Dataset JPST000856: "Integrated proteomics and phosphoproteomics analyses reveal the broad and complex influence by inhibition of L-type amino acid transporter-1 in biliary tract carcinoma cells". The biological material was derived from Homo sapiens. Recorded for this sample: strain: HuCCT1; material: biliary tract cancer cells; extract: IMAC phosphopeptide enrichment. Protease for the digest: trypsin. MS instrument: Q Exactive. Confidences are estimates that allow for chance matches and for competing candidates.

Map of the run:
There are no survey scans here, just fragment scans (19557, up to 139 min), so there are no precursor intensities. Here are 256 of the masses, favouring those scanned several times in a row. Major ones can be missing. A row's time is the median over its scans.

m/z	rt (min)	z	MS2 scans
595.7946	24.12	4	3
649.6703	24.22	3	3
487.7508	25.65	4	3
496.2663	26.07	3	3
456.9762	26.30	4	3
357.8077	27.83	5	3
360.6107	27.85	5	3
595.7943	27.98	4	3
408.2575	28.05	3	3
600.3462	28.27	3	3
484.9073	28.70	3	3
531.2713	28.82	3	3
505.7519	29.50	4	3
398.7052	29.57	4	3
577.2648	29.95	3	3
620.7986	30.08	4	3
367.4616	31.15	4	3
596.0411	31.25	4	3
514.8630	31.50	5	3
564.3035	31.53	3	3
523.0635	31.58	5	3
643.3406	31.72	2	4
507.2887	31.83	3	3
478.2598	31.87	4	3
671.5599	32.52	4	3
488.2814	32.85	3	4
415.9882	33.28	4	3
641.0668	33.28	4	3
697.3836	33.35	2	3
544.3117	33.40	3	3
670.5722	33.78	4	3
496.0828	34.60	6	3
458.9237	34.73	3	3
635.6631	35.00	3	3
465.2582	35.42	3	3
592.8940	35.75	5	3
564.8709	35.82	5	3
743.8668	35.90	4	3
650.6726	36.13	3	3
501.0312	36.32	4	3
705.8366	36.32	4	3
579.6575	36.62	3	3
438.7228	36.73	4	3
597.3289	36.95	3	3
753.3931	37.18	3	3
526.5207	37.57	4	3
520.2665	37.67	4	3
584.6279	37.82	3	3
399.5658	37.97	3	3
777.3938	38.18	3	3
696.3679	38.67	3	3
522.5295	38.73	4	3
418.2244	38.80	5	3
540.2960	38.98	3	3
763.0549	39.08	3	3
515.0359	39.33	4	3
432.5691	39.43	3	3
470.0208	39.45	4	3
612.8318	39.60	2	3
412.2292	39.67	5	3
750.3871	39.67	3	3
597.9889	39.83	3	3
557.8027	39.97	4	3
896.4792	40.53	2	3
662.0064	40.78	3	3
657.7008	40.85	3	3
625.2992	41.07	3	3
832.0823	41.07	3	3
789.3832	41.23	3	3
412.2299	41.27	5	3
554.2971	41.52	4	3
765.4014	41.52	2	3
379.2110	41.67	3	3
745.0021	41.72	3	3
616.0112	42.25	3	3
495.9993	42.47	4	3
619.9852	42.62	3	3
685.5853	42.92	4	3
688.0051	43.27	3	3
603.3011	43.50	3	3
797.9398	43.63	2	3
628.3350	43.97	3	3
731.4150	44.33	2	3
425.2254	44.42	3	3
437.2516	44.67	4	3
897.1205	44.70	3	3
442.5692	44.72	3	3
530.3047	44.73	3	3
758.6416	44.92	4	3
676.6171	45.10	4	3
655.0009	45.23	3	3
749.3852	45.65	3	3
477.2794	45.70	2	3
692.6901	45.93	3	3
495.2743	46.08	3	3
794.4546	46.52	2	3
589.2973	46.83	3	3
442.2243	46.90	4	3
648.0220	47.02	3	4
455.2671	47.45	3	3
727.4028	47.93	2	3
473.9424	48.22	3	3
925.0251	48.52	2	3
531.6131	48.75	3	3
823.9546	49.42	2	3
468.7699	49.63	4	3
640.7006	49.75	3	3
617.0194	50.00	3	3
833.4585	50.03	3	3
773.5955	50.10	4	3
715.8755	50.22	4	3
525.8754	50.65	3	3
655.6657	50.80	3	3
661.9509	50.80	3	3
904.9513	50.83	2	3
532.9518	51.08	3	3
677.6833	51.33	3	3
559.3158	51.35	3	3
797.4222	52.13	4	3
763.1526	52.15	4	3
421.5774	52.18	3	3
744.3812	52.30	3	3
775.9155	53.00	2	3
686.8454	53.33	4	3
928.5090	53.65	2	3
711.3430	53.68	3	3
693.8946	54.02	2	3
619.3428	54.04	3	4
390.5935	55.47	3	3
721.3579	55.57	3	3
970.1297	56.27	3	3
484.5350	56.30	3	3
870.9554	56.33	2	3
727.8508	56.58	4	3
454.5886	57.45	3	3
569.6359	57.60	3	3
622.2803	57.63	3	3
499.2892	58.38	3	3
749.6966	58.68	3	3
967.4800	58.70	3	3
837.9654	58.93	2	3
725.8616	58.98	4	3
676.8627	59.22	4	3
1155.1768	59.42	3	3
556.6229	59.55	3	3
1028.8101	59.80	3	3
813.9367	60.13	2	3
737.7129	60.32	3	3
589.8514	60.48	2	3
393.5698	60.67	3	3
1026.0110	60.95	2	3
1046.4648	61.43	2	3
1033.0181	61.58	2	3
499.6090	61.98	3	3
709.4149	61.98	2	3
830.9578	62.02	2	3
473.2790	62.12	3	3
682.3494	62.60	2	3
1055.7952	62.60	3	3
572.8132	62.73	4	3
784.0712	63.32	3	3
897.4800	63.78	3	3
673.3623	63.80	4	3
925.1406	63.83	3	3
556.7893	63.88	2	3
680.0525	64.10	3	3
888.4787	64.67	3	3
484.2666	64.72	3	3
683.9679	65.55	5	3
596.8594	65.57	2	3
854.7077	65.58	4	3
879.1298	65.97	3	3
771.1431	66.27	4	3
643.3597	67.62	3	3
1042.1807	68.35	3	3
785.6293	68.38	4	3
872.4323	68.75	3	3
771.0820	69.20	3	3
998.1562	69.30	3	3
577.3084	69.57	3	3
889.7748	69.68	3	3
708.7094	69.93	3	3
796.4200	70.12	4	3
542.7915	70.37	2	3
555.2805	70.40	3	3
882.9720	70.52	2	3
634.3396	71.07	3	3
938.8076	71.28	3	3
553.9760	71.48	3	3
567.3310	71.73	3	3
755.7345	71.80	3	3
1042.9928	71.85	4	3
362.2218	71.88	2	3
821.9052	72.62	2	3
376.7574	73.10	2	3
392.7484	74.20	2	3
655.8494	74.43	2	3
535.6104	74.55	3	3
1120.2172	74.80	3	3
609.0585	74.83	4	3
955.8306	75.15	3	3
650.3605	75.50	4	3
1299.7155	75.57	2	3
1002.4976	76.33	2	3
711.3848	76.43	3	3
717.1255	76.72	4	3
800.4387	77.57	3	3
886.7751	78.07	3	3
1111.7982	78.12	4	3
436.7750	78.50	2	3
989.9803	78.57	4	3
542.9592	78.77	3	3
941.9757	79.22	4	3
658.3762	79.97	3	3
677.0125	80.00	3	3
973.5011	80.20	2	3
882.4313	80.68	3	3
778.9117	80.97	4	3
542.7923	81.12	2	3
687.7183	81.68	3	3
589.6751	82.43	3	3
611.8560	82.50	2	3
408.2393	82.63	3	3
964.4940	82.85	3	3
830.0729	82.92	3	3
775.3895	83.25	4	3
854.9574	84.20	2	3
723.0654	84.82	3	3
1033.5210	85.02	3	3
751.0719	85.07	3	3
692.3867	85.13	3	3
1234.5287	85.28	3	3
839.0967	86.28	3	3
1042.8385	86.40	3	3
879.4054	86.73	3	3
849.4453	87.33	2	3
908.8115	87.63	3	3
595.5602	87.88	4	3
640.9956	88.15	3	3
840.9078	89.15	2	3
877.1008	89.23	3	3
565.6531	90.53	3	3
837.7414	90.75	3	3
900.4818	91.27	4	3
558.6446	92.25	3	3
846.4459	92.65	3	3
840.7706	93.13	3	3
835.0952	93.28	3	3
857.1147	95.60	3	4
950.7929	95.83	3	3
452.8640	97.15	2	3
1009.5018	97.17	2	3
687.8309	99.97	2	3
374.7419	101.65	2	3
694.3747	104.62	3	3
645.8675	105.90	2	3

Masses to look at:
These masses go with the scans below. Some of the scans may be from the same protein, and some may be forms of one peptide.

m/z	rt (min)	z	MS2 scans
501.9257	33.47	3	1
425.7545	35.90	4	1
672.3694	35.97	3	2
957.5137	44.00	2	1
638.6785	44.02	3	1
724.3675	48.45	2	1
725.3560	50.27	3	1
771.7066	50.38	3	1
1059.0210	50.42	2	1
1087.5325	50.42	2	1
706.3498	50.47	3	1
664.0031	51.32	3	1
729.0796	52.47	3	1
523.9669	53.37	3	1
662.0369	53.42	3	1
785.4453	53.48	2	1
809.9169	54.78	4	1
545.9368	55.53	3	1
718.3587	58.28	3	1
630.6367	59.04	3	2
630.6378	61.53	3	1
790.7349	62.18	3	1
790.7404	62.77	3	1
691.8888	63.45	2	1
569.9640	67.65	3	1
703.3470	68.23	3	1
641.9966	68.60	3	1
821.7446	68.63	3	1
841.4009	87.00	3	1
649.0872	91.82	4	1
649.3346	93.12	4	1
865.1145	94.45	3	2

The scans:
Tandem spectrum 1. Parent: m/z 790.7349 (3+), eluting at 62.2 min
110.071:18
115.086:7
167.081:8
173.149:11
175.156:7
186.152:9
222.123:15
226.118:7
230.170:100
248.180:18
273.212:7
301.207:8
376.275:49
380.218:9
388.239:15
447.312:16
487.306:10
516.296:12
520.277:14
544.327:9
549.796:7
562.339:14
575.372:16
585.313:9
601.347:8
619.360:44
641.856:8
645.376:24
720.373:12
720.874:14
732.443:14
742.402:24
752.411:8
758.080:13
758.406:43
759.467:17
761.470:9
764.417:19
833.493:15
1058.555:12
Putative peptide: [TMT6plex]-ASQSRPNS[Phospho]SALETLGGEK[TMT6plex] - fairly confident / [TMT6plex]-ASQSRPNSS[Phospho]ALETLGGEK[TMT6plex] - doubtful
The peaks do not settle the modification site.
Interpreted peaks for the leading candidate: intact tag 230.170 | a1+ 273.212 | b1+ 301.207 | y1+ 376.275 | b5++ 380.218 | b2+ 388.239 | y2-H2O+ 487.306 | b3+ 516.296 | b8-H3PO4++ 520.277 | y3-H2O+ 544.327 | y3+ 562.339 | b4-H2O+ 585.313 | y4-H2O+ 601.347 | y4+ 619.360 | b12-H3PO4++ 720.373 | b12-H3PO4++ isotope 720.874 | y5+ 732.443 | b5-NH3+ 742.402 | parent-H3PO4+++ 758.080 | y6+ 833.493

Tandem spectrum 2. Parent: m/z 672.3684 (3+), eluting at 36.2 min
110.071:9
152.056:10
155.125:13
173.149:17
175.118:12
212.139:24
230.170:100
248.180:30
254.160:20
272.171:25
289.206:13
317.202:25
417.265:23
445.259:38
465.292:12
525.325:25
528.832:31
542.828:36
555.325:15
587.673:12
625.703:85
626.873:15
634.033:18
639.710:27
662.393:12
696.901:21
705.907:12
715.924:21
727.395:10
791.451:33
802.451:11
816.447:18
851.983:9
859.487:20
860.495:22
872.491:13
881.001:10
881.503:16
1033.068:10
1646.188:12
Putative peptide: [TMT6plex]-SQPGQK[TMT6plex]PAAS[Phospho]PRPR - confident
Interpreted peaks: y1+ 175.118 | intact tag 230.170 | y2-H2O+ 254.160 | y2+ 272.171 | a1+ 289.206 | b1+ 317.202 | a2+ 417.265 | b2+ 445.259 | y4+ 525.325 | b6++ 542.828 | b8++ 626.873 | parent-H3PO4+++ 639.710 | b9++ 662.393 | b10-H3PO4++ 696.901 | b5+ 727.395

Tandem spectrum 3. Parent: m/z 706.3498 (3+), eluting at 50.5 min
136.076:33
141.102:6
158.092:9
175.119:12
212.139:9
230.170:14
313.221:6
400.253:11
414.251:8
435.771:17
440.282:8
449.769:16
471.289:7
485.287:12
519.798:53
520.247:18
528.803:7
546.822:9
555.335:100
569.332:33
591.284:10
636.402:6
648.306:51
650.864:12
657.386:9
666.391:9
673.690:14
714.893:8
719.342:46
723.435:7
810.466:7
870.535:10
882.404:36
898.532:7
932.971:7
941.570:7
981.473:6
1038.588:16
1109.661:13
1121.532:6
Putative peptide: [TMT6plex]-ARPVSSAAS[Phospho]VYAGAGGSGSR - confident
Interpreted peaks: Imm-Y 136.076 | y1-NH3+ 158.092 | y1+ 175.119 | intact tag 230.170 | b6++ 414.251 | b2-NH3+ 440.282 | b7++ 449.769 | b8++ 485.287 | b9-H3PO4++ 519.798 | y6+ 520.247 | b10-H3PO4++ 569.332 | y7+ 591.284 | b4-NH3+ 636.402 | y8+ 648.306 | b11-H3PO4++ 650.864 | parent-H3PO4+++ 673.690 | b13-H3PO4++ 714.893 | y9+ 719.342 | b5-NH3+ 723.435 | b6-NH3+ 810.466 | a7+ 870.535 | y10+ 882.404 | b7+ 898.532 | y11+ 981.473 | b9-H3PO4+ 1038.588 | y13-H3PO4+ 1121.532

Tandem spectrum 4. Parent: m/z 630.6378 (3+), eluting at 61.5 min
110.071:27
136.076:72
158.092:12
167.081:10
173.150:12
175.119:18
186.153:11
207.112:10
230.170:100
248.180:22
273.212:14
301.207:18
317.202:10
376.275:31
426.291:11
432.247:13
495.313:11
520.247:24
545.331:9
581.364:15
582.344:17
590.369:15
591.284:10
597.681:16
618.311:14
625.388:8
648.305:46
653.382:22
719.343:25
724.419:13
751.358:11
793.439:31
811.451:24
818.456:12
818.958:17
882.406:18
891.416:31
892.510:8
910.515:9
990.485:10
Relative to scan 3, the neutral mass is about 227.14 Da lighter. Shared peaks include that scan's y1+, y6+, y7+, y8+, y9+ and y10+.
Putative peptide: [TMT6plex]-PVS[Phospho]SAASVYAGAGGSGSR - leaning / [TMT6plex]-PVSS[Phospho]AASVYAGAGGSGSR - doubtful
The peaks do not settle the modification site.
Interpreted peaks for the leading candidate: Imm-Y 136.076 | y1-NH3+ 158.092 | y1+ 175.119 | intact tag 230.170 | b2+ 426.291 | b3-H3PO4+ 495.313 | y6+ 520.247 | b4-H3PO4+ 582.344 | y7+ 591.284 | y8+ 648.305 | b5-H3PO4+ 653.382 | y9+ 719.343 | b6-H3PO4+ 724.419 | b5+ 751.358 | b7-H3PO4+ 811.451 | y10+ 882.406 | b7-H2O+ 891.416 | b8-H3PO4+ 910.515 | b8-H2O+ 990.485

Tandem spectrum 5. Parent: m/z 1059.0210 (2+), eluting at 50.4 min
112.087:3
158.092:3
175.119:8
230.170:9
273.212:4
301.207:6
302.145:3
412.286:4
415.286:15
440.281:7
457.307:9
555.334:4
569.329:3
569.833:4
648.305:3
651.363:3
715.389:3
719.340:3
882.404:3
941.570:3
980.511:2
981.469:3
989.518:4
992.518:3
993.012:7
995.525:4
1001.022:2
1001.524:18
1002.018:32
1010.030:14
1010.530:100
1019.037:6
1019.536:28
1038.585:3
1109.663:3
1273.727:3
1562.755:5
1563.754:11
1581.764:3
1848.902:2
Putative peptide: [TMT6plex]-ARPVSSAAS[Phospho]VYAGAGGSGSR - tentative / [TMT6plex]-ARPVSS[Phospho]AASVYAGAGGSGSR - doubtful / [TMT6plex]-ARPVS[Phospho]SAASVYAGAGGSGSR - doubtful
The peaks do not settle the modification site.
Interpreted peaks for the leading candidate: Imm-R-NH3 112.087 | y1-NH3+ 158.092 | y1+ 175.119 | intact tag 230.170 | a1+ 273.212 | b1+ 301.207 | y3-NH3+ 302.145 | b2-NH3+ 440.281 | b2+ 457.307 | b10-H3PO4++ 569.329 | b10-H3PO4++ isotope 569.833 | y8+ 648.305 | y9+ 719.340 | y10+ 882.404 | y11+ 981.469 | parent-H3PO4++ 1010.030 | b9-H3PO4+ 1038.585 | y18-H3PO4+ 1562.755

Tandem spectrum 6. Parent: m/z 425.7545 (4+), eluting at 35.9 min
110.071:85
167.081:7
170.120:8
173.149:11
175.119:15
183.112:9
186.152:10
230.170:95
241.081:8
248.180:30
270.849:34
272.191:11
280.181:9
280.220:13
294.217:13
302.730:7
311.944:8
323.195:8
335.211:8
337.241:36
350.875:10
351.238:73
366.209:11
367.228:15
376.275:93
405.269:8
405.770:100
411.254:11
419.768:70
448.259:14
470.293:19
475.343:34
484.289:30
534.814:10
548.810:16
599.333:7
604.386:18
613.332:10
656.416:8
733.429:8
Putative peptide: [TMT6plex]-K[TMT6plex]NHEEEVK[TMT6plex] - confident
Interpreted peaks: Imm-H 110.071 | intact tag 230.170 | b3+++ 280.181 | b1++ 294.217 | b4+++ 323.195 | b2++ 351.238 | b5+++ 366.209 | y1+ 376.275 | b3-NH3++ 411.254 | b3++ 419.768 | y2+ 475.343 | b4++ 484.289 | b5++ 548.810 | y3+ 604.386 | b6++ 613.332 | y4+ 733.429

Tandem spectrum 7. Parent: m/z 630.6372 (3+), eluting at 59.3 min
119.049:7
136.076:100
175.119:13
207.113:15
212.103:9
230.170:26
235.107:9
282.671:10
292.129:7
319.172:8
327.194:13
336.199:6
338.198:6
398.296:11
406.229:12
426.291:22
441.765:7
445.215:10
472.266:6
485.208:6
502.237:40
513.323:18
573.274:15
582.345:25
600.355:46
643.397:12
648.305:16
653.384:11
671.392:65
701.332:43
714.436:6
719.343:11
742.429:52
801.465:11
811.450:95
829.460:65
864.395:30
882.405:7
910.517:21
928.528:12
Putative peptide: [TMT6plex]-PVSSAASVYAGAGGS[Phospho]GSR - fairly confident / [TMT6plex]-PVSSAASVYAGAGGSGS[Phospho]R - doubtful
The peaks do not settle the modification site.
Interpreted peaks for the leading candidate: Imm-Y 136.076 | y1+ 175.119 | internal YA-CO 207.113 | intact tag 230.170 | internal YA 235.107 | internal YAG 292.129 | y3+ 319.172 | a2+ 398.296 | b2+ 426.291 | y5-H3PO4+ 445.215 | y6-H3PO4+ 502.237 | b3+ 513.323 | y7-H3PO4+ 573.274 | b4-H2O+ 582.345 | b4+ 600.355 | a5+ 643.397 | b5-H2O+ 653.384 | b5+ 671.392 | y9-H3PO4+ 701.332 | a6+ 714.436 | b6+ 742.429 | a7+ 801.465 | b7-H2O+ 811.450 | b7+ 829.460 | y10-H3PO4+ 864.395 | b8-H2O+ 910.517 | b8+ 928.528

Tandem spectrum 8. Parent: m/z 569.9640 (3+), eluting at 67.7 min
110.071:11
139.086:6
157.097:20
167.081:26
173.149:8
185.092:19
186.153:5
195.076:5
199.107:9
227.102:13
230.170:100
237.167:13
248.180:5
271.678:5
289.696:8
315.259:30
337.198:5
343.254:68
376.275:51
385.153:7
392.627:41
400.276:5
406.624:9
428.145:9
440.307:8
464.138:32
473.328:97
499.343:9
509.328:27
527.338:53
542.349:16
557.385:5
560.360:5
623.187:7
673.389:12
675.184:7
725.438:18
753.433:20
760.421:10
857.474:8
Putative peptide: [TMT6plex]-LPSPEPSMS[Phospho]PK[TMT6plex] - fairly confident
Interpreted peaks: internal PS-CO 157.097 | internal PS-H2O 167.081 | internal PS 185.092 | internal PE-CO 199.107 | internal PE 227.102 | intact tag 230.170 | y2++ 237.167 | y3-H3PO4++ 271.678 | a1+ 315.259 | y4-H3PO4++ 337.198 | b1+ 343.254 | y1+ 376.275 | b2+ 440.307 | y2+ 473.328 | a3+ 499.343 | b3-H2O+ 509.328 | b3+ 527.338 | y3-H3PO4+ 542.349 | y4-H3PO4+ 673.389 | a5+ 725.438 | b5+ 753.433 | y5-H3PO4+ 760.421 | y6-H3PO4+ 857.474

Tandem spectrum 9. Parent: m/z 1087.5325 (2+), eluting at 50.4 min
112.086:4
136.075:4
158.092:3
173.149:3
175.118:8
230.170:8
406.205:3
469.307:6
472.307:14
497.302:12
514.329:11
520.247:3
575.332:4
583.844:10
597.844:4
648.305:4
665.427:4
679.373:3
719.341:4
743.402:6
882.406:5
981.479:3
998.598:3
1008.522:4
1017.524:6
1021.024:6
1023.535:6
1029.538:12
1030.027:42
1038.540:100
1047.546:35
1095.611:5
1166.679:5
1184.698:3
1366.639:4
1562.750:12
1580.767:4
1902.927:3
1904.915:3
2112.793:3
Putative peptide: [TMT6plex]-GARPVSSAAS[Phospho]VYAGAGGSGSR - tentative / [TMT6plex]-GARPVS[Phospho]SAASVYAGAGGSGSR - doubtful / [TMT6plex]-GARPVSS[Phospho]AASVYAGAGGSGSR - doubtful
The peaks do not settle the modification site.
Interpreted peaks for the leading candidate: Imm-R-NH3 112.086 | Imm-Y 136.075 | y1-NH3+ 158.092 | y1+ 175.118 | intact tag 230.170 | y4+ 406.205 | b3-NH3+ 497.302 | b3+ 514.329 | y6+ 520.247 | b11-H3PO4++ 597.844 | y8+ 648.305 | b12-H3PO4++ 679.373 | y9+ 719.341 | b14-H3PO4++ 743.402 | y10+ 882.406 | y11+ 981.479 | parent-H3PO4++ 1038.540 | b10-H3PO4+ 1095.611 | y16-H3PO4+ 1366.639 | y18-H3PO4+ 1562.750

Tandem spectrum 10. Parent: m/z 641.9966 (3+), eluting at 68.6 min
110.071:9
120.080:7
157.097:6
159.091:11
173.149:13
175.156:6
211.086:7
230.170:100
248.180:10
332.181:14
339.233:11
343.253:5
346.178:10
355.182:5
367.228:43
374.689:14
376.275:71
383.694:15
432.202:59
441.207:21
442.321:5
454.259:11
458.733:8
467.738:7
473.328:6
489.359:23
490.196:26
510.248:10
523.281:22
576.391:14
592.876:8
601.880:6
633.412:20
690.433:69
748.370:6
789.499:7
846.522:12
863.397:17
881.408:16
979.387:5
Putative peptide: [TMT6plex]-HSS[Phospho]WGDVGVGGSLK[TMT6plex] - fairly confident
Interpreted peaks: Imm-H 110.071 | internal VG 157.097 | Imm-W 159.091 | intact tag 230.170 | a1+ 339.233 | b4-H3PO4++ 355.182 | b1+ 367.228 | y1+ 376.275 | b5-H3PO4++ 383.694 | b6-H3PO4++ 441.207 | b2+ 454.259 | y2+ 489.359 | b6++ 490.196 | b3-H3PO4+ 523.281 | y3+ 576.391 | y4+ 633.412 | y5+ 690.433 | y6+ 789.499 | y7+ 846.522 | b6-H3PO4+ 881.408 | b6+ 979.387

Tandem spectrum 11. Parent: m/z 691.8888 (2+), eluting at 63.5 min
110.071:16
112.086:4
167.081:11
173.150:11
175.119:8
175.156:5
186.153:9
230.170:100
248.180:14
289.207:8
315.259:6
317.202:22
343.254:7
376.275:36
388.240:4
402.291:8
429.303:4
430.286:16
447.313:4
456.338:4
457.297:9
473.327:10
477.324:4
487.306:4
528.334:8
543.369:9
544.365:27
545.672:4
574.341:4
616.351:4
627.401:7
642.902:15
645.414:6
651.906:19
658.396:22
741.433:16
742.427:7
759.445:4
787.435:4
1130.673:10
Putative peptide: [TMT6plex]-SLLDT[Phospho]PAK[TMT6plex] - confident
Interpreted peaks: intact tag 230.170 | a1+ 289.207 | b1+ 317.202 | y1+ 376.275 | a2+ 402.291 | y2-H2O+ 429.303 | b2+ 430.286 | y2+ 447.313 | b3+ 543.369 | y3+ 544.365 | y4-H3PO4+ 627.401 | parent-H3PO4++ 642.902 | b4+ 658.396 | b5-H3PO4+ 741.433 | y5-H3PO4+ 742.427

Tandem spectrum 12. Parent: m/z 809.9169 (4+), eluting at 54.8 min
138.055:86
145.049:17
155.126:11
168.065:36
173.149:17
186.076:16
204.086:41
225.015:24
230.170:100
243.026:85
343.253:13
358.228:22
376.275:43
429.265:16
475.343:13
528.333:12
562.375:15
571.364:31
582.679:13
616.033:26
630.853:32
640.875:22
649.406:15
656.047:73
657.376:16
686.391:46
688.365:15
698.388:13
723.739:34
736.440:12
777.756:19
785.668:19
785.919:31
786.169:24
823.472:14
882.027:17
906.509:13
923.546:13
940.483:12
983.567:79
Putative peptide: [TMT6plex]-QAVEMK[TMT6plex]NDK[TMT6plex]S[Phospho]EEEQSSSSVK[TMT6plex] - fairly confident / [TMT6plex]-QAVEMK[TMT6plex]NDK[TMT6plex]SEEEQS[Phospho]SSSVK[TMT6plex] - doubtful
The peaks do not settle the modification site.
Interpreted peaks for the leading candidate: intact tag 230.170 | b1+ 358.228 | y1+ 376.275 | b2+ 429.265 | y2+ 475.343 | b3+ 528.333 | y3+ 562.375 | y4+ 649.406 | b4+ 657.376 | y5+ 736.440 | y6+ 823.472 | y13-H3PO4++ 940.483

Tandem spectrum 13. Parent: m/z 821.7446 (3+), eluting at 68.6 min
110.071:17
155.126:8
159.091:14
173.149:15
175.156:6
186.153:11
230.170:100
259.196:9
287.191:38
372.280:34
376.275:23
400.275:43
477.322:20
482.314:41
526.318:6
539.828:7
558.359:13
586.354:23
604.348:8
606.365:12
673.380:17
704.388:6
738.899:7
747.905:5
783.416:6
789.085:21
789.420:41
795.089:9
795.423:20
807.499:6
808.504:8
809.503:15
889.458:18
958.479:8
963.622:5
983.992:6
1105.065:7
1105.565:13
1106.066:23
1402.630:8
Putative peptide: [TMT6plex]-GLWSTDS[Phospho]AEEDK[TMT6plex]ETK[TMT6plex] - fairly confident
Interpreted peaks: Imm-W 159.091 | intact tag 230.170 | a1+ 259.196 | b1+ 287.191 | a2+ 372.280 | y1+ 376.275 | b2+ 400.275 | y2+ 477.322 | y4++ 482.314 | y5++ 539.828 | a3+ 558.359 | b3+ 586.354 | y6++ 604.348 | y3+ 606.365 | b4+ 673.380 | y8++ 704.388 | y9-H3PO4++ 738.899 | parent-H3PO4+++ 789.085 | parent-H3PO4+++ isotope 789.420 | b6+ 889.458 | b7-H3PO4+ 958.479 | y4+ 963.622 | b11-H3PO4+ 1402.630

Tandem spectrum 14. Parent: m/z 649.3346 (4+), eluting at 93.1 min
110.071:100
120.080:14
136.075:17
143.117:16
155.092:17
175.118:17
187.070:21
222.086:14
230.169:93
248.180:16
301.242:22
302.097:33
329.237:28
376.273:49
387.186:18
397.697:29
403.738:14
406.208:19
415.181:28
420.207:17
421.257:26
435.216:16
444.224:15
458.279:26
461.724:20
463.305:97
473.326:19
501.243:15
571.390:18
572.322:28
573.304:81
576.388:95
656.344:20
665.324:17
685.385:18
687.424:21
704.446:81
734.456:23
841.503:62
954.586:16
Putative peptide: [TMT6plex]-VQ[Deamidated]DTS[Phospho]NTGLGEDIIHQLSK[TMT6plex] - leaning
Interpreted peaks: Imm-H 110.071 | internal GE 187.070 | intact tag 230.169 | a1+ 301.242 | internal GED 302.097 | b1+ 329.237 | y1+ 376.273 | internal LGED 415.181 | y5++ 421.257 | b2+ 458.279 | y2+ 463.305 | b3+ 573.304 | y3+ 576.388 | b4-H2O+ 656.344 | y4-NH3+ 687.424 | y4+ 704.446 | y5+ 841.503 | y6+ 954.586

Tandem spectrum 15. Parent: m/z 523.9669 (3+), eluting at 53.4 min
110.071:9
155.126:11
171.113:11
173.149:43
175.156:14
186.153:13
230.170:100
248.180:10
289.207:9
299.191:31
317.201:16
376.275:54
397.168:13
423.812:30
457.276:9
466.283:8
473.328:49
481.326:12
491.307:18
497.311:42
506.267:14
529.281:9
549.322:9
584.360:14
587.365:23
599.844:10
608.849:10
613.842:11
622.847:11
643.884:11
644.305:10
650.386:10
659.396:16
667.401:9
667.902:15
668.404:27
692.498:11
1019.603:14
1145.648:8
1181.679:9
Putative peptide: [TMT6plex]-S[Phospho]PDDLK[TMT6plex]K[TMT6plex] - confident
Interpreted peaks: intact tag 230.170 | y1+ 376.275 | b1+ 397.168 | y3++ 423.812 | y4++ 481.326 | parent-H3PO4+++ 491.307 | y6++ 587.365

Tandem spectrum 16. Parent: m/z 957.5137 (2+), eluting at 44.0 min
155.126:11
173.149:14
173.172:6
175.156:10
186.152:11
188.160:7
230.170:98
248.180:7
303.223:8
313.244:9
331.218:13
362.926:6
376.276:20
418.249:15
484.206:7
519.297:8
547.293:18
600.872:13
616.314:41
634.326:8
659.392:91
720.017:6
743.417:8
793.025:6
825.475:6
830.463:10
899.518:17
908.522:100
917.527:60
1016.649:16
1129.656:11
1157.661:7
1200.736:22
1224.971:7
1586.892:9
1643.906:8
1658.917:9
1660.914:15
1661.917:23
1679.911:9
Putative peptide: [TMT6plex]-TSES[Phospho]PSK[TMT6plex]PGEK[TMT6plex] - confident
Interpreted peaks: intact tag 230.170 | a1+ 303.223 | b1+ 331.218 | y1+ 376.276 | b2+ 418.249 | a3+ 519.297 | b3+ 547.293 | y7++ 600.872 | b4-H3PO4+ 616.314 | y4+ 659.392 | y10-H3PO4++ 743.417 | parent-H3PO4++ 908.522 | y5+ 1016.649 | b7-H3PO4+ 1157.661 | y7+ 1200.736

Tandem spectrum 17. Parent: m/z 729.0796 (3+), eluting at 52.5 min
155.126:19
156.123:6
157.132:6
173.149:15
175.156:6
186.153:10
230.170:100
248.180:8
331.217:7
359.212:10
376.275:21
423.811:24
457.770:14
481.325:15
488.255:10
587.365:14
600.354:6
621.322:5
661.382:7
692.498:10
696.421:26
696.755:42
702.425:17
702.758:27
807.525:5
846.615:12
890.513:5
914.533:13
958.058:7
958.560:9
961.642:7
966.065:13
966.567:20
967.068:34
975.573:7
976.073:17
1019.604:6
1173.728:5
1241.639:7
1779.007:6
Relative to scan 15, the neutral mass is about 615.34 Da heavier. Shared peaks include that scan's y1+, y3++, y4++ and y6++.
Putative peptide: [TMT6plex]-EEK[TMT6plex]S[Phospho]PDDLK[TMT6plex]K[TMT6plex] - confident
Interpreted peaks: intact tag 230.170 | a1+ 331.217 | b1+ 359.212 | y1+ 376.275 | y3++ 423.811 | b4-H3PO4++ 457.770 | y4++ 481.325 | b2+ 488.255 | y6++ 587.365 | b7-H3PO4++ 621.322 | parent-H3PO4+++ 696.421 | parent-H3PO4+++ isotope 696.755 | y3+ 846.615 | b4-H3PO4+ 914.533 | y4+ 961.642 | y6+ 1173.728 | b7-H3PO4+ 1241.639

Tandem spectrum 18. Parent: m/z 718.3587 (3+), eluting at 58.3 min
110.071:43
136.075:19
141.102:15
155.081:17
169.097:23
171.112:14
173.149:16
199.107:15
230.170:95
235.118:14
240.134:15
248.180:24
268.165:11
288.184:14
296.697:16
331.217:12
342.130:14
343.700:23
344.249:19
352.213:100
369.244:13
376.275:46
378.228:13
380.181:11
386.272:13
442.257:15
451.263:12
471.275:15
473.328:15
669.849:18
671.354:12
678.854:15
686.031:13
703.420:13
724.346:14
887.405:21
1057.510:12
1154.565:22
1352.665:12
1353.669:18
Putative peptide: [TMT6plex]-RPHT[Phospho]PTPGIYMGRPTY - fairly confident
Interpreted peaks: Imm-H 110.071 | Imm-Y 136.075 | intact tag 230.170 | internal PGI 268.165 | b4-H3PO4++ 352.213 | y3+ 380.181 | b1+ 386.272 | b6-H3PO4++ 451.263 | b4-H3PO4+ 703.420 | y6+ 724.346 | y7+ 887.405 | y9+ 1057.510 | y10+ 1154.565 | y12+ 1352.665 | y12+ isotope 1353.669

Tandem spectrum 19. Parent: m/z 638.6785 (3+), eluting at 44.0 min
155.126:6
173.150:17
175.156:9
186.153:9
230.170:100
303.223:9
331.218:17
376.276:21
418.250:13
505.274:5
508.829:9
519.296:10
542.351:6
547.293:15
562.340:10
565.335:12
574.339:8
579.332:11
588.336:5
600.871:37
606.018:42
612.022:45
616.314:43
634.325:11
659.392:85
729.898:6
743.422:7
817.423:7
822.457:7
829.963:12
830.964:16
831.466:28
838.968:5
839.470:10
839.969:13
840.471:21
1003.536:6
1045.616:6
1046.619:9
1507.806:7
The same neutral mass as scan 16, in a different charge state and at about the same time. Shared peaks include scan 16's b1+, b2+, b3+, y1+, y4+ and y7++.
Putative peptide: [TMT6plex]-TSES[Phospho]PSK[TMT6plex]PGEK[TMT6plex] - fairly confident
Interpreted peaks: intact tag 230.170 | a1+ 303.223 | b1+ 331.218 | y1+ 376.276 | b2+ 418.250 | y5++ 508.829 | a3+ 519.296 | internal PSK[TMT6plex] 542.351 | b3+ 547.293 | y3+ 562.340 | b7-H3PO4++ 579.332 | y7++ 600.871 | parent-H3PO4+++ 606.018 | b4-H3PO4+ 616.314 | y4+ 659.392 | y10-H3PO4++ 743.422

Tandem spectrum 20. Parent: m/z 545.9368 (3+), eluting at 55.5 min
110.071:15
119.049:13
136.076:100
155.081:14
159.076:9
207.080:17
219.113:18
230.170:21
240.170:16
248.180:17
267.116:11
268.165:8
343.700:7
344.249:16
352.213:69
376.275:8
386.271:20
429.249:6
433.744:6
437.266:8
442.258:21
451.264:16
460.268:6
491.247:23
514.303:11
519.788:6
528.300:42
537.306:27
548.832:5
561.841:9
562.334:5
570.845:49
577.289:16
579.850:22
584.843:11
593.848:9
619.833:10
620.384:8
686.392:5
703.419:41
Putative peptide: [TMT6plex]-RPHT[Phospho]PTPGIYMG - confident
Interpreted peaks: Imm-H 110.071 | Imm-Y 136.076 | internal PG 155.081 | y2+ 207.080 | intact tag 230.170 | internal PGI 268.165 | b4-H3PO4++ 352.213 | b1+ 386.271 | b6-H3PO4++ 451.264 | b6-H2O++ 491.247 | b8-H3PO4++ 528.300 | b8++ 577.289 | b9-H3PO4++ 584.843 | b3+ 620.384 | b4-H3PO4+ 703.419

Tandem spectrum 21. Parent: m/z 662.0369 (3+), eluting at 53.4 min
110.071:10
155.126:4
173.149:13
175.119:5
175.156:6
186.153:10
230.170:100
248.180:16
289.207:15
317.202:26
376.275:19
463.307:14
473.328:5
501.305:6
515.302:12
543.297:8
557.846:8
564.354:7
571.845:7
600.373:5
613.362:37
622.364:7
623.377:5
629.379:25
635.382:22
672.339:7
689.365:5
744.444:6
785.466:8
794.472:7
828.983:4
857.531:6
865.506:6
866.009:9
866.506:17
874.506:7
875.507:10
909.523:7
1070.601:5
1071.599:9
Putative peptide: [TMT6plex]-SPEEK[TMT6plex]LT[Phospho]PTSK[TMT6plex] - confident
Interpreted peaks: intact tag 230.170 | a1+ 289.207 | b1+ 317.202 | y1+ 376.275 | y2+ 463.307 | b5++ 515.302 | b3+ 543.297 | y3+ 564.354 | b6++ 571.845 | b7-H3PO4++ 613.362 | parent-H3PO4+++ 629.379 | b4+ 672.339 | y5-H3PO4+ 744.444 | y10-H3PO4++ 785.466 | y6-H3PO4+ 857.531

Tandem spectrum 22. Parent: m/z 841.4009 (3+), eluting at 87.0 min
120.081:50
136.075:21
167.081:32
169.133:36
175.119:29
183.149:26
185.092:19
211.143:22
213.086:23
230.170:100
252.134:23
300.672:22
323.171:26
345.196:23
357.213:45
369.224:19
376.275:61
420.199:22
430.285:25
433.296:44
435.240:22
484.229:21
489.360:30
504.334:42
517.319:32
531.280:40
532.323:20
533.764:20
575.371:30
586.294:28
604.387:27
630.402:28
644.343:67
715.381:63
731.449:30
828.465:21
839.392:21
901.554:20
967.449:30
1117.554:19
Putative peptide: [TMT6plex]-DAIDALSSDFTC[Carbamidomethyl]GS[Phospho]PTAAGK[TMT6plex] - leaning / [TMT6plex]-DAIDALSSDFTC[Carbamidomethyl]GSPT[Phospho]AAGK[TMT6plex] - doubtful / [TMT6plex]-DAIDALSSDFT[Phospho]C[Carbamidomethyl]GSPTAAGK[TMT6plex] - doubtful
The peaks do not settle the modification site.
Interpreted peaks for the leading candidate: Imm-F 120.081 | intact tag 230.170 | b1+ 345.196 | y1+ 376.275 | y2+ 433.296 | y3+ 504.334 | y4+ 575.371 | b4+ 644.343 | b5+ 715.381 | b6+ 828.465 | b9+ 1117.554

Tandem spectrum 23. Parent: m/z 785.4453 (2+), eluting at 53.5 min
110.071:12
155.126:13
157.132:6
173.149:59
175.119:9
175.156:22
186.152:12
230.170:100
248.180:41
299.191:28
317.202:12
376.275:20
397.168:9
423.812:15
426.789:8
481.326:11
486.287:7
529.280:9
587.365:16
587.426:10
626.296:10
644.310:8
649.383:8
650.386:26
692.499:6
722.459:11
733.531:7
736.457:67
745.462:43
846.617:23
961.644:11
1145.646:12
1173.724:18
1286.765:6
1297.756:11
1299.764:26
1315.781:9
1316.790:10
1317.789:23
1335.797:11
The same neutral mass as scan 15, in a different charge state and at about the same time. Shared peaks include that scan's b1+, y1+, y4++ and y6++.
Putative peptide: [TMT6plex]-S[Phospho]PDDLK[TMT6plex]K[TMT6plex] - confident
Interpreted peaks: intact tag 230.170 | y1+ 376.275 | b1+ 397.168 | y4++ 481.326 | y6++ 587.365 | b4-H3PO4+ 626.296 | y2+ 733.531 | parent-H3PO4++ 736.457 | y3+ 846.617 | y4+ 961.644 | y6+ 1173.724

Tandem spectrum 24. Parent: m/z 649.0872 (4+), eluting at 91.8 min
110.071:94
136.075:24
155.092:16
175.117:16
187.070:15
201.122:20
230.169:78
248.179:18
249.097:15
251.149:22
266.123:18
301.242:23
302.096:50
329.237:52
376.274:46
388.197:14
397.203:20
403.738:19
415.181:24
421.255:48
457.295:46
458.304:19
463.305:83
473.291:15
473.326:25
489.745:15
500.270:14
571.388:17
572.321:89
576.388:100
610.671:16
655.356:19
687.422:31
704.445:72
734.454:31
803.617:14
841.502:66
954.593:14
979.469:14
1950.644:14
Putative peptide: [TMT6plex]-VQDTS[Phospho]NTGLGEDIIHQLSK[TMT6plex] - tentative / [TMT6plex]-VQDT[Phospho]SNTGLGEDIIHQLSK[TMT6plex] - tentative / [TMT6plex]-VQDTSNT[Phospho]GLGEDIIHQLSK[TMT6plex] - doubtful
The peaks do not settle the modification site.
Interpreted peaks for the leading candidate: Imm-H 110.071 | internal GE 187.070 | internal LS 201.122 | intact tag 230.169 | internal IH 251.149 | internal HQ 266.123 | a1+ 301.242 | internal GED 302.096 | b1+ 329.237 | y1+ 376.274 | internal LGED 415.181 | y5++ 421.255 | b2+ 457.295 | y2+ 463.305 | b3+ 572.321 | y3+ 576.388 | b4-H2O+ 655.356 | y4-NH3+ 687.422 | y4+ 704.445 | y5+ 841.502 | y6+ 954.593

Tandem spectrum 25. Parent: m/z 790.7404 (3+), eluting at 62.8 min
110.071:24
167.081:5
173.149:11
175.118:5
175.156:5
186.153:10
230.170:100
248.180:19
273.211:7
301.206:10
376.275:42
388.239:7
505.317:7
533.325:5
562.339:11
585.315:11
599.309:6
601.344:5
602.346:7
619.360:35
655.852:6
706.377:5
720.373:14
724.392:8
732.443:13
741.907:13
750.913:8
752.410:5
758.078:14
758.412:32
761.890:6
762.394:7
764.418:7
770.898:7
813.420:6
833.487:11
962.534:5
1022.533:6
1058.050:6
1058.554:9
Putative peptide: [TMT6plex]-ASQS[Phospho]RPNSSALETLGGEK[TMT6plex] - tentative / [TMT6plex]-ASQSRPNSS[Phospho]ALETLGGEK[TMT6plex] - doubtful / [TMT6plex]-ASQSRPNS[Phospho]SALETLGGEK[TMT6plex] - doubtful
The peaks do not settle the modification site.
Interpreted peaks for the leading candidate: intact tag 230.170 | a1+ 273.211 | b1+ 301.206 | y1+ 376.275 | b2+ 388.239 | y2+ 505.317 | y3+ 562.339 | b4-H3PO4+ 585.315 | b10-H3PO4++ 599.309 | y4-H2O+ 601.344 | y4+ 619.360 | b11-H3PO4++ 655.852 | b12-H3PO4++ 720.373 | y5+ 732.443 | parent-H3PO4+++ 758.078 | parent-H3PO4+++ isotope 758.412 | b13-H3PO4++ 770.898 | y6+ 833.487 | y7+ 962.534

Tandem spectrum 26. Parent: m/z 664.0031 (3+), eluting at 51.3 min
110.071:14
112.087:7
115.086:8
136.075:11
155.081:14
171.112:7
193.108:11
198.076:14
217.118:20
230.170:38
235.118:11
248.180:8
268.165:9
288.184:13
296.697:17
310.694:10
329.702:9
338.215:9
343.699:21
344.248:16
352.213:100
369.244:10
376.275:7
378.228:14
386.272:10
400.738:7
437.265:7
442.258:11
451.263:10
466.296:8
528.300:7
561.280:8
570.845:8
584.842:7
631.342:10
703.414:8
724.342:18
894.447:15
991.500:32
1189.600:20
Compared with scan 18, this peptide measures about 163.07 Da lighter. Recurring here: that scan's b1+. Moved by the same mass: that scan's y3+ to 217.118 (y2+ here), y6+ to 561.280 (y5+ here), y7+ to 724.342 (y6+ here), y9+ to 894.447 (y8+ here), y10+ to 991.500 (y9+ here).
Putative peptide: [TMT6plex]-RPHT[Phospho]PTPGIYMGRPT - confident
Interpreted peaks: Imm-H 110.071 | Imm-R-NH3 112.087 | Imm-Y 136.075 | internal PG 155.081 | internal GI 171.112 | y2+ 217.118 | intact tag 230.170 | internal PH 235.118 | internal PGI 268.165 | b3++ 310.694 | b4-H3PO4++ 352.213 | b1+ 386.272 | b5-H3PO4++ 400.738 | b6-H3PO4++ 451.263 | b2-NH3+ 466.296 | b8-H3PO4++ 528.300 | y5+ 561.280 | b9-H3PO4++ 584.842 | parent-H3PO4+++ 631.342 | b4-H3PO4+ 703.414 | y6+ 724.342 | y8+ 894.447 | y9+ 991.500 | y11+ 1189.600

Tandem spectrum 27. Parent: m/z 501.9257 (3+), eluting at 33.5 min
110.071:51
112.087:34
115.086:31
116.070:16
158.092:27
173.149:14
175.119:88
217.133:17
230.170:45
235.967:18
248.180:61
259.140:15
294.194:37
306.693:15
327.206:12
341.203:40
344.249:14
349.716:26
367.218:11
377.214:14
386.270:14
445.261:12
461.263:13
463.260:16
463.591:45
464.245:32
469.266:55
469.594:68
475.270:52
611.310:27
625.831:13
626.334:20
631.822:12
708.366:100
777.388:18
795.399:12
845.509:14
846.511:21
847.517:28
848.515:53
Putative peptide: [TMT6plex]-RSRS[Phospho]PFSTTR - leaning / [TMT6plex]-RS[Phospho]RSPFSTTR - doubtful
The peaks do not settle the modification site.
Interpreted peaks for the leading candidate: Imm-R-NH3 112.087 | y1-NH3+ 158.092 | y1+ 175.119 | intact tag 230.170 | y2-NH3+ 259.140 | b3-NH3++ 306.693 | b4-H3PO4++ 349.716 | y3+ 377.214 | b1+ 386.270 | y4+ 464.245 | parent-H3PO4+++ 469.266 | y5+ 611.310 | y6+ 708.366 | y7-H3PO4+ 777.388

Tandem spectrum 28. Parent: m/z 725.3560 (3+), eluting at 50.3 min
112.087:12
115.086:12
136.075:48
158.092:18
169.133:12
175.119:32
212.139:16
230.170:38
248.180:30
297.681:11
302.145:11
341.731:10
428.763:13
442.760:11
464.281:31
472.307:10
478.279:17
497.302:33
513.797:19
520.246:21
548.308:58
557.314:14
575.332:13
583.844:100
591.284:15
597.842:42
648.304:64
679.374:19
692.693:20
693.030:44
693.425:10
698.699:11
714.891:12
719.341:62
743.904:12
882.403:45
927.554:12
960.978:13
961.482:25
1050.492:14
Compared with scan 3, this peptide measures about 57.02 Da heavier. Recurring here: scan 3's y1+, y6+, y7+, y8+, y9+ and y10+. Moved by the same mass, divided by the ion's charge: scan 3's b6++ to 442.760 (b7++ here), b7++ to 478.279 (b8++ here), b8++ to 513.797 (b9++ here).
Putative peptide: [TMT6plex]-GARPVSSAAS[Phospho]VYAGAGGSGSR - confident
Interpreted peaks: Imm-R-NH3 112.087 | Imm-Y 136.075 | y1-NH3+ 158.092 | y1+ 175.119 | intact tag 230.170 | b4-NH3++ 297.681 | y3-NH3+ 302.145 | b7++ 442.760 | b8++ 478.279 | b3-NH3+ 497.302 | b9++ 513.797 | y6+ 520.246 | b10-H3PO4++ 548.308 | y7+ 591.284 | b11-H3PO4++ 597.842 | y8+ 648.304 | b12-H3PO4++ 679.374 | parent-H3PO4+++ 692.693 | parent-H3PO4+++ isotope 693.030 | b5-NH3+ 693.425 | b13-H3PO4++ 714.891 | y9+ 719.341 | y10+ 882.403 | y12-H3PO4+ 1050.492

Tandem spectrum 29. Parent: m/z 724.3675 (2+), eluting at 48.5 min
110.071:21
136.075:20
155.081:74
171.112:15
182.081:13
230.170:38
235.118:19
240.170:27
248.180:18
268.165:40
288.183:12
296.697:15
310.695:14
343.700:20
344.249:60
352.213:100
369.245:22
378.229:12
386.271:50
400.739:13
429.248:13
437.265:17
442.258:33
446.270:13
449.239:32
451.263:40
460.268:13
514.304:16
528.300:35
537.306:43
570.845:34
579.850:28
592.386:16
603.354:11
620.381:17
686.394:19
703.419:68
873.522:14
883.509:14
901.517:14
Relative to scan 26, this peptide measures about 542.27 Da lighter. Recurring here: that scan's b1+. Moved by the same mass: scan 26's y6+ to 182.081 (y1+ here), y9+ to 449.239 (y4+ here).
Putative peptide: [TMT6plex]-RPHT[Phospho]PTPGIY - confident
Interpreted peaks: Imm-H 110.071 | Imm-Y 136.075 | y1+ 182.081 | intact tag 230.170 | internal PGI 268.165 | b1+ 386.271 | b5-H3PO4++ 400.739 | y4+ 449.239 | b6-H3PO4++ 451.263 | b8-H3PO4++ 528.300 | a3+ 592.386 | b3-NH3+ 603.354 | b3+ 620.381 | b4-H3PO4+ 703.419 | b6-H3PO4+ 901.517

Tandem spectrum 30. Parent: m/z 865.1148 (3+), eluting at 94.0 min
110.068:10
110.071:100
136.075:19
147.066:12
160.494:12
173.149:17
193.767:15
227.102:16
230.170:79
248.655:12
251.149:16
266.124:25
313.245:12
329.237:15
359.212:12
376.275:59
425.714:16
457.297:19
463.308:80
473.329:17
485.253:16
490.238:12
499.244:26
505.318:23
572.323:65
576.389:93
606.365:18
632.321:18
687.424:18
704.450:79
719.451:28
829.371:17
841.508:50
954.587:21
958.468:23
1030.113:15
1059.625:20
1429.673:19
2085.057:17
Putative peptide: [TMT6plex]-VQDTS[Phospho]NTGLGEDIIHQLSK[TMT6plex] - tentative / [TMT6plex]-VQDT[Phospho]SNTGLGEDIIHQLSK[TMT6plex] - doubtful / [TMT6plex]-VQDTSNT[Phospho]GLGEDIIHQLSK[TMT6plex] - doubtful
The peaks do not settle the modification site.
Interpreted peaks for the leading candidate: Imm-H 110.071 | intact tag 230.170 | internal IH 251.149 | internal HQ 266.124 | b1+ 329.237 | y1+ 376.275 | b2+ 457.297 | y2+ 463.308 | b3+ 572.323 | y3+ 576.389 | y4-NH3+ 687.424 | y4+ 704.450 | y5+ 841.508 | y6+ 954.587

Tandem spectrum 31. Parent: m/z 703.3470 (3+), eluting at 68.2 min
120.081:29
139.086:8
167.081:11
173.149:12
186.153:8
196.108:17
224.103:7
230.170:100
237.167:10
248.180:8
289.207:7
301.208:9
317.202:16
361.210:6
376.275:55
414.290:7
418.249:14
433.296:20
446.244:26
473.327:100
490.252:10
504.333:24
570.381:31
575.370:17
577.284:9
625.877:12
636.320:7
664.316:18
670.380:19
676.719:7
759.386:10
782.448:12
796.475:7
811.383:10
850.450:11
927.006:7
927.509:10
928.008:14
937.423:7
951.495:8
Putative peptide: [TMT6plex]-ALSSDFTC[Carbamidomethyl]GS[Phospho]PTAAGK[TMT6plex] - fairly confident / [TMT6plex]-ALSSDFTC[Carbamidomethyl]GSPT[Phospho]AAGK[TMT6plex] - doubtful
The peaks do not settle the modification site.
Interpreted peaks for the leading candidate: Imm-F 120.081 | intact tag 230.170 | b1+ 301.208 | y1+ 376.275 | b2+ 414.290 | y2+ 433.296 | a3+ 473.327 | y3+ 504.333 | y4+ 575.370 | b6+ 850.450 | b7+ 951.495

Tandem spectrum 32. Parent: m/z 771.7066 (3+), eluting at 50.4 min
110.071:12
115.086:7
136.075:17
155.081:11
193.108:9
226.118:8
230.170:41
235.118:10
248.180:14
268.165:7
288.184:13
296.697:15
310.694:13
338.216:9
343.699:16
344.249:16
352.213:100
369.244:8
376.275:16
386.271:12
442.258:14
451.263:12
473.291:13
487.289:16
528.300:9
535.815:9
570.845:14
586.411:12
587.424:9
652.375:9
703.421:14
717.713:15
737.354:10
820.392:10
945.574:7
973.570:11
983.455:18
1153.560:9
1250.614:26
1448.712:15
Putative peptide: [TMT6plex]-RPHT[Phospho]PTPGIYM[Oxidation]GRPTYGS - leaning
Interpreted peaks: Imm-H 110.071 | Imm-Y 136.075 | intact tag 230.170 | internal PGI 268.165 | b3++ 310.694 | b4-H3PO4++ 352.213 | b1+ 386.271 | b6-H3PO4++ 451.263 | b8-H3PO4++ 528.300 | b4-H3PO4+ 703.421 | y7+ 737.354 | y8-CH4SO+ 820.392 | y9-CH4SO+ 983.455 | b8+ 1153.560 | y12-CH4SO+ 1250.614 | y14-CH4SO+ 1448.712

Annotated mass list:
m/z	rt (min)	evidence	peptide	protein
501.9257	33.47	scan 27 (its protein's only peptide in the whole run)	[TMT6plex]-RSRS[Phospho]PFSTTR (site uncertain)	PJA1 (rests on one peptide)
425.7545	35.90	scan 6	[TMT6plex]-K[TMT6plex]NHEEEVK[TMT6plex]	KRT18 (or a close relative)
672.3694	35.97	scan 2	[TMT6plex]-SQPGQK[TMT6plex]PAAS[Phospho]PRPR	CAST
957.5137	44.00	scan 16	[TMT6plex]-TSES[Phospho]PSK[TMT6plex]PGEK[TMT6plex]	CAST
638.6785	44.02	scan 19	[TMT6plex]-TSES[Phospho]PSK[TMT6plex]PGEK[TMT6plex]	CAST
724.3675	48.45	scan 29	[TMT6plex]-RPHT[Phospho]PTPGIY	TRA2B
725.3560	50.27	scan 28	[TMT6plex]-GARPVSSAAS[Phospho]VYAGAGGSGSR	KRT18 (or a close relative)
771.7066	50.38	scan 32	[TMT6plex]-RPHT[Phospho]PTPGIYM[Oxidation]GRPTYGS (uncertain)	TRA2B, if the peptide is right
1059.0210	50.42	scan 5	[TMT6plex]-ARPVSSAAS[Phospho]VYAGAGGSGSR (site uncertain)	KRT18 (or a close relative)
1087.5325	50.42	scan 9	[TMT6plex]-GARPVSSAAS[Phospho]VYAGAGGSGSR (site uncertain)	KRT18 (or a close relative)
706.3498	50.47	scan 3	[TMT6plex]-ARPVSSAAS[Phospho]VYAGAGGSGSR	KRT18 (or a close relative)
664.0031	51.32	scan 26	[TMT6plex]-RPHT[Phospho]PTPGIYMGRPT	TRA2B
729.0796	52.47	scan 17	[TMT6plex]-EEK[TMT6plex]S[Phospho]PDDLK[TMT6plex]K[TMT6plex]	MPHOSPH8
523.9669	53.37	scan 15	[TMT6plex]-S[Phospho]PDDLK[TMT6plex]K[TMT6plex]	MPHOSPH8
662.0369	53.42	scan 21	[TMT6plex]-SPEEK[TMT6plex]LT[Phospho]PTSK[TMT6plex]	WDR75
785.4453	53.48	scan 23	[TMT6plex]-S[Phospho]PDDLK[TMT6plex]K[TMT6plex]	MPHOSPH8
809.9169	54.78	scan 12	[TMT6plex]-QAVEMK[TMT6plex]NDK[TMT6plex]S[Phospho]EEEQSSSSVK[TMT6plex] (site uncertain)	HNRNPC
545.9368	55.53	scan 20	[TMT6plex]-RPHT[Phospho]PTPGIYMG	TRA2B
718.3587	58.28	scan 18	[TMT6plex]-RPHT[Phospho]PTPGIYMGRPTY	TRA2B
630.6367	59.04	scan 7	[TMT6plex]-PVSSAASVYAGAGGS[Phospho]GSR (site uncertain)	KRT18 (or a close relative)
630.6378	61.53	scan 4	[TMT6plex]-PVS[Phospho]SAASVYAGAGGSGSR (site uncertain)	KRT18 (or a close relative)
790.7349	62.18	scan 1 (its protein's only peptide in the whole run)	[TMT6plex]-ASQSRPNS[Phospho]SALETLGGEK[TMT6plex] (site uncertain)	STK10 (rests on one peptide)
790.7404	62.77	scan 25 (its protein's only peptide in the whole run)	[TMT6plex]-ASQS[Phospho]RPNSSALETLGGEK[TMT6plex] (site uncertain)	STK10 (rests on one peptide)
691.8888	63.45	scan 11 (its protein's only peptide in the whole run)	[TMT6plex]-SLLDT[Phospho]PAK[TMT6plex]	TET3 (rests on one peptide)
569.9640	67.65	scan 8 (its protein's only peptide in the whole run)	[TMT6plex]-LPSPEPSMS[Phospho]PK[TMT6plex]	CCP110 (rests on one peptide)
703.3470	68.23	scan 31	[TMT6plex]-ALSSDFTC[Carbamidomethyl]GS[Phospho]PTAAGK[TMT6plex] (site uncertain)	CAST (or a close relative)
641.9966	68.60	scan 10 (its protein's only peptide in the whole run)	[TMT6plex]-HSS[Phospho]WGDVGVGGSLK[TMT6plex]	STBD1 (rests on one peptide)
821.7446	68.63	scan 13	[TMT6plex]-GLWSTDS[Phospho]AEEDK[TMT6plex]ETK[TMT6plex]	MPHOSPH8
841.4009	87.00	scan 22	[TMT6plex]-DAIDALSSDFTC[Carbamidomethyl]GS[Phospho]PTAAGK[TMT6plex] (site uncertain)	CAST (or a close relative)
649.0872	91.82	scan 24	[TMT6plex]-VQDTS[Phospho]NTGLGEDIIHQLSK[TMT6plex] (site uncertain)	WDR75
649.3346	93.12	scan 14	[TMT6plex]-VQ[Deamidated]DTS[Phospho]NTGLGEDIIHQLSK[TMT6plex] (uncertain)	WDR75, if the peptide is right
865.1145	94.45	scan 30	[TMT6plex]-VQDTS[Phospho]NTGLGEDIIHQLSK[TMT6plex] (site uncertain)	WDR75

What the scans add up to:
- Scans 2, 16, 19, 22 and 31: 4 peptides of Isoform 5 of Calpastatin (CAST, P20810-5). These scans cover residues 2-15, 31-41 and 278-297 of its 756 residues. 2 of the peptides could also come from a close relative.
- Scans 3, 4, 5, 6, 7, 9 and 28: 4 peptides of Keratin, type I cytoskeletal 18 (KRT18, P05783). These scans cover residues 25-45 and 215-222 of its 430 residues.
- Scans 13, 15, 17 and 23: 3 peptides of M-phase phosphoprotein 8 (MPHOSPH8, Q99549). These scans cover residues 161-170 and 397-411 of its 860 residues.
- Scans 18, 20, 26 and 29: 4 peptides of Transformer-2 protein homolog beta (TRA2B, P62995). These scans cover residues 198-213 of its 288 residues. Scan 32 may belong here too.
- Scans 21, 24 and 30: 2 peptides of WD repeat-containing protein 75 (WDR75, Q8IWA0). These scans cover residues 672-682 and 792-810 of its 830 residues. Scan 14 may belong here too.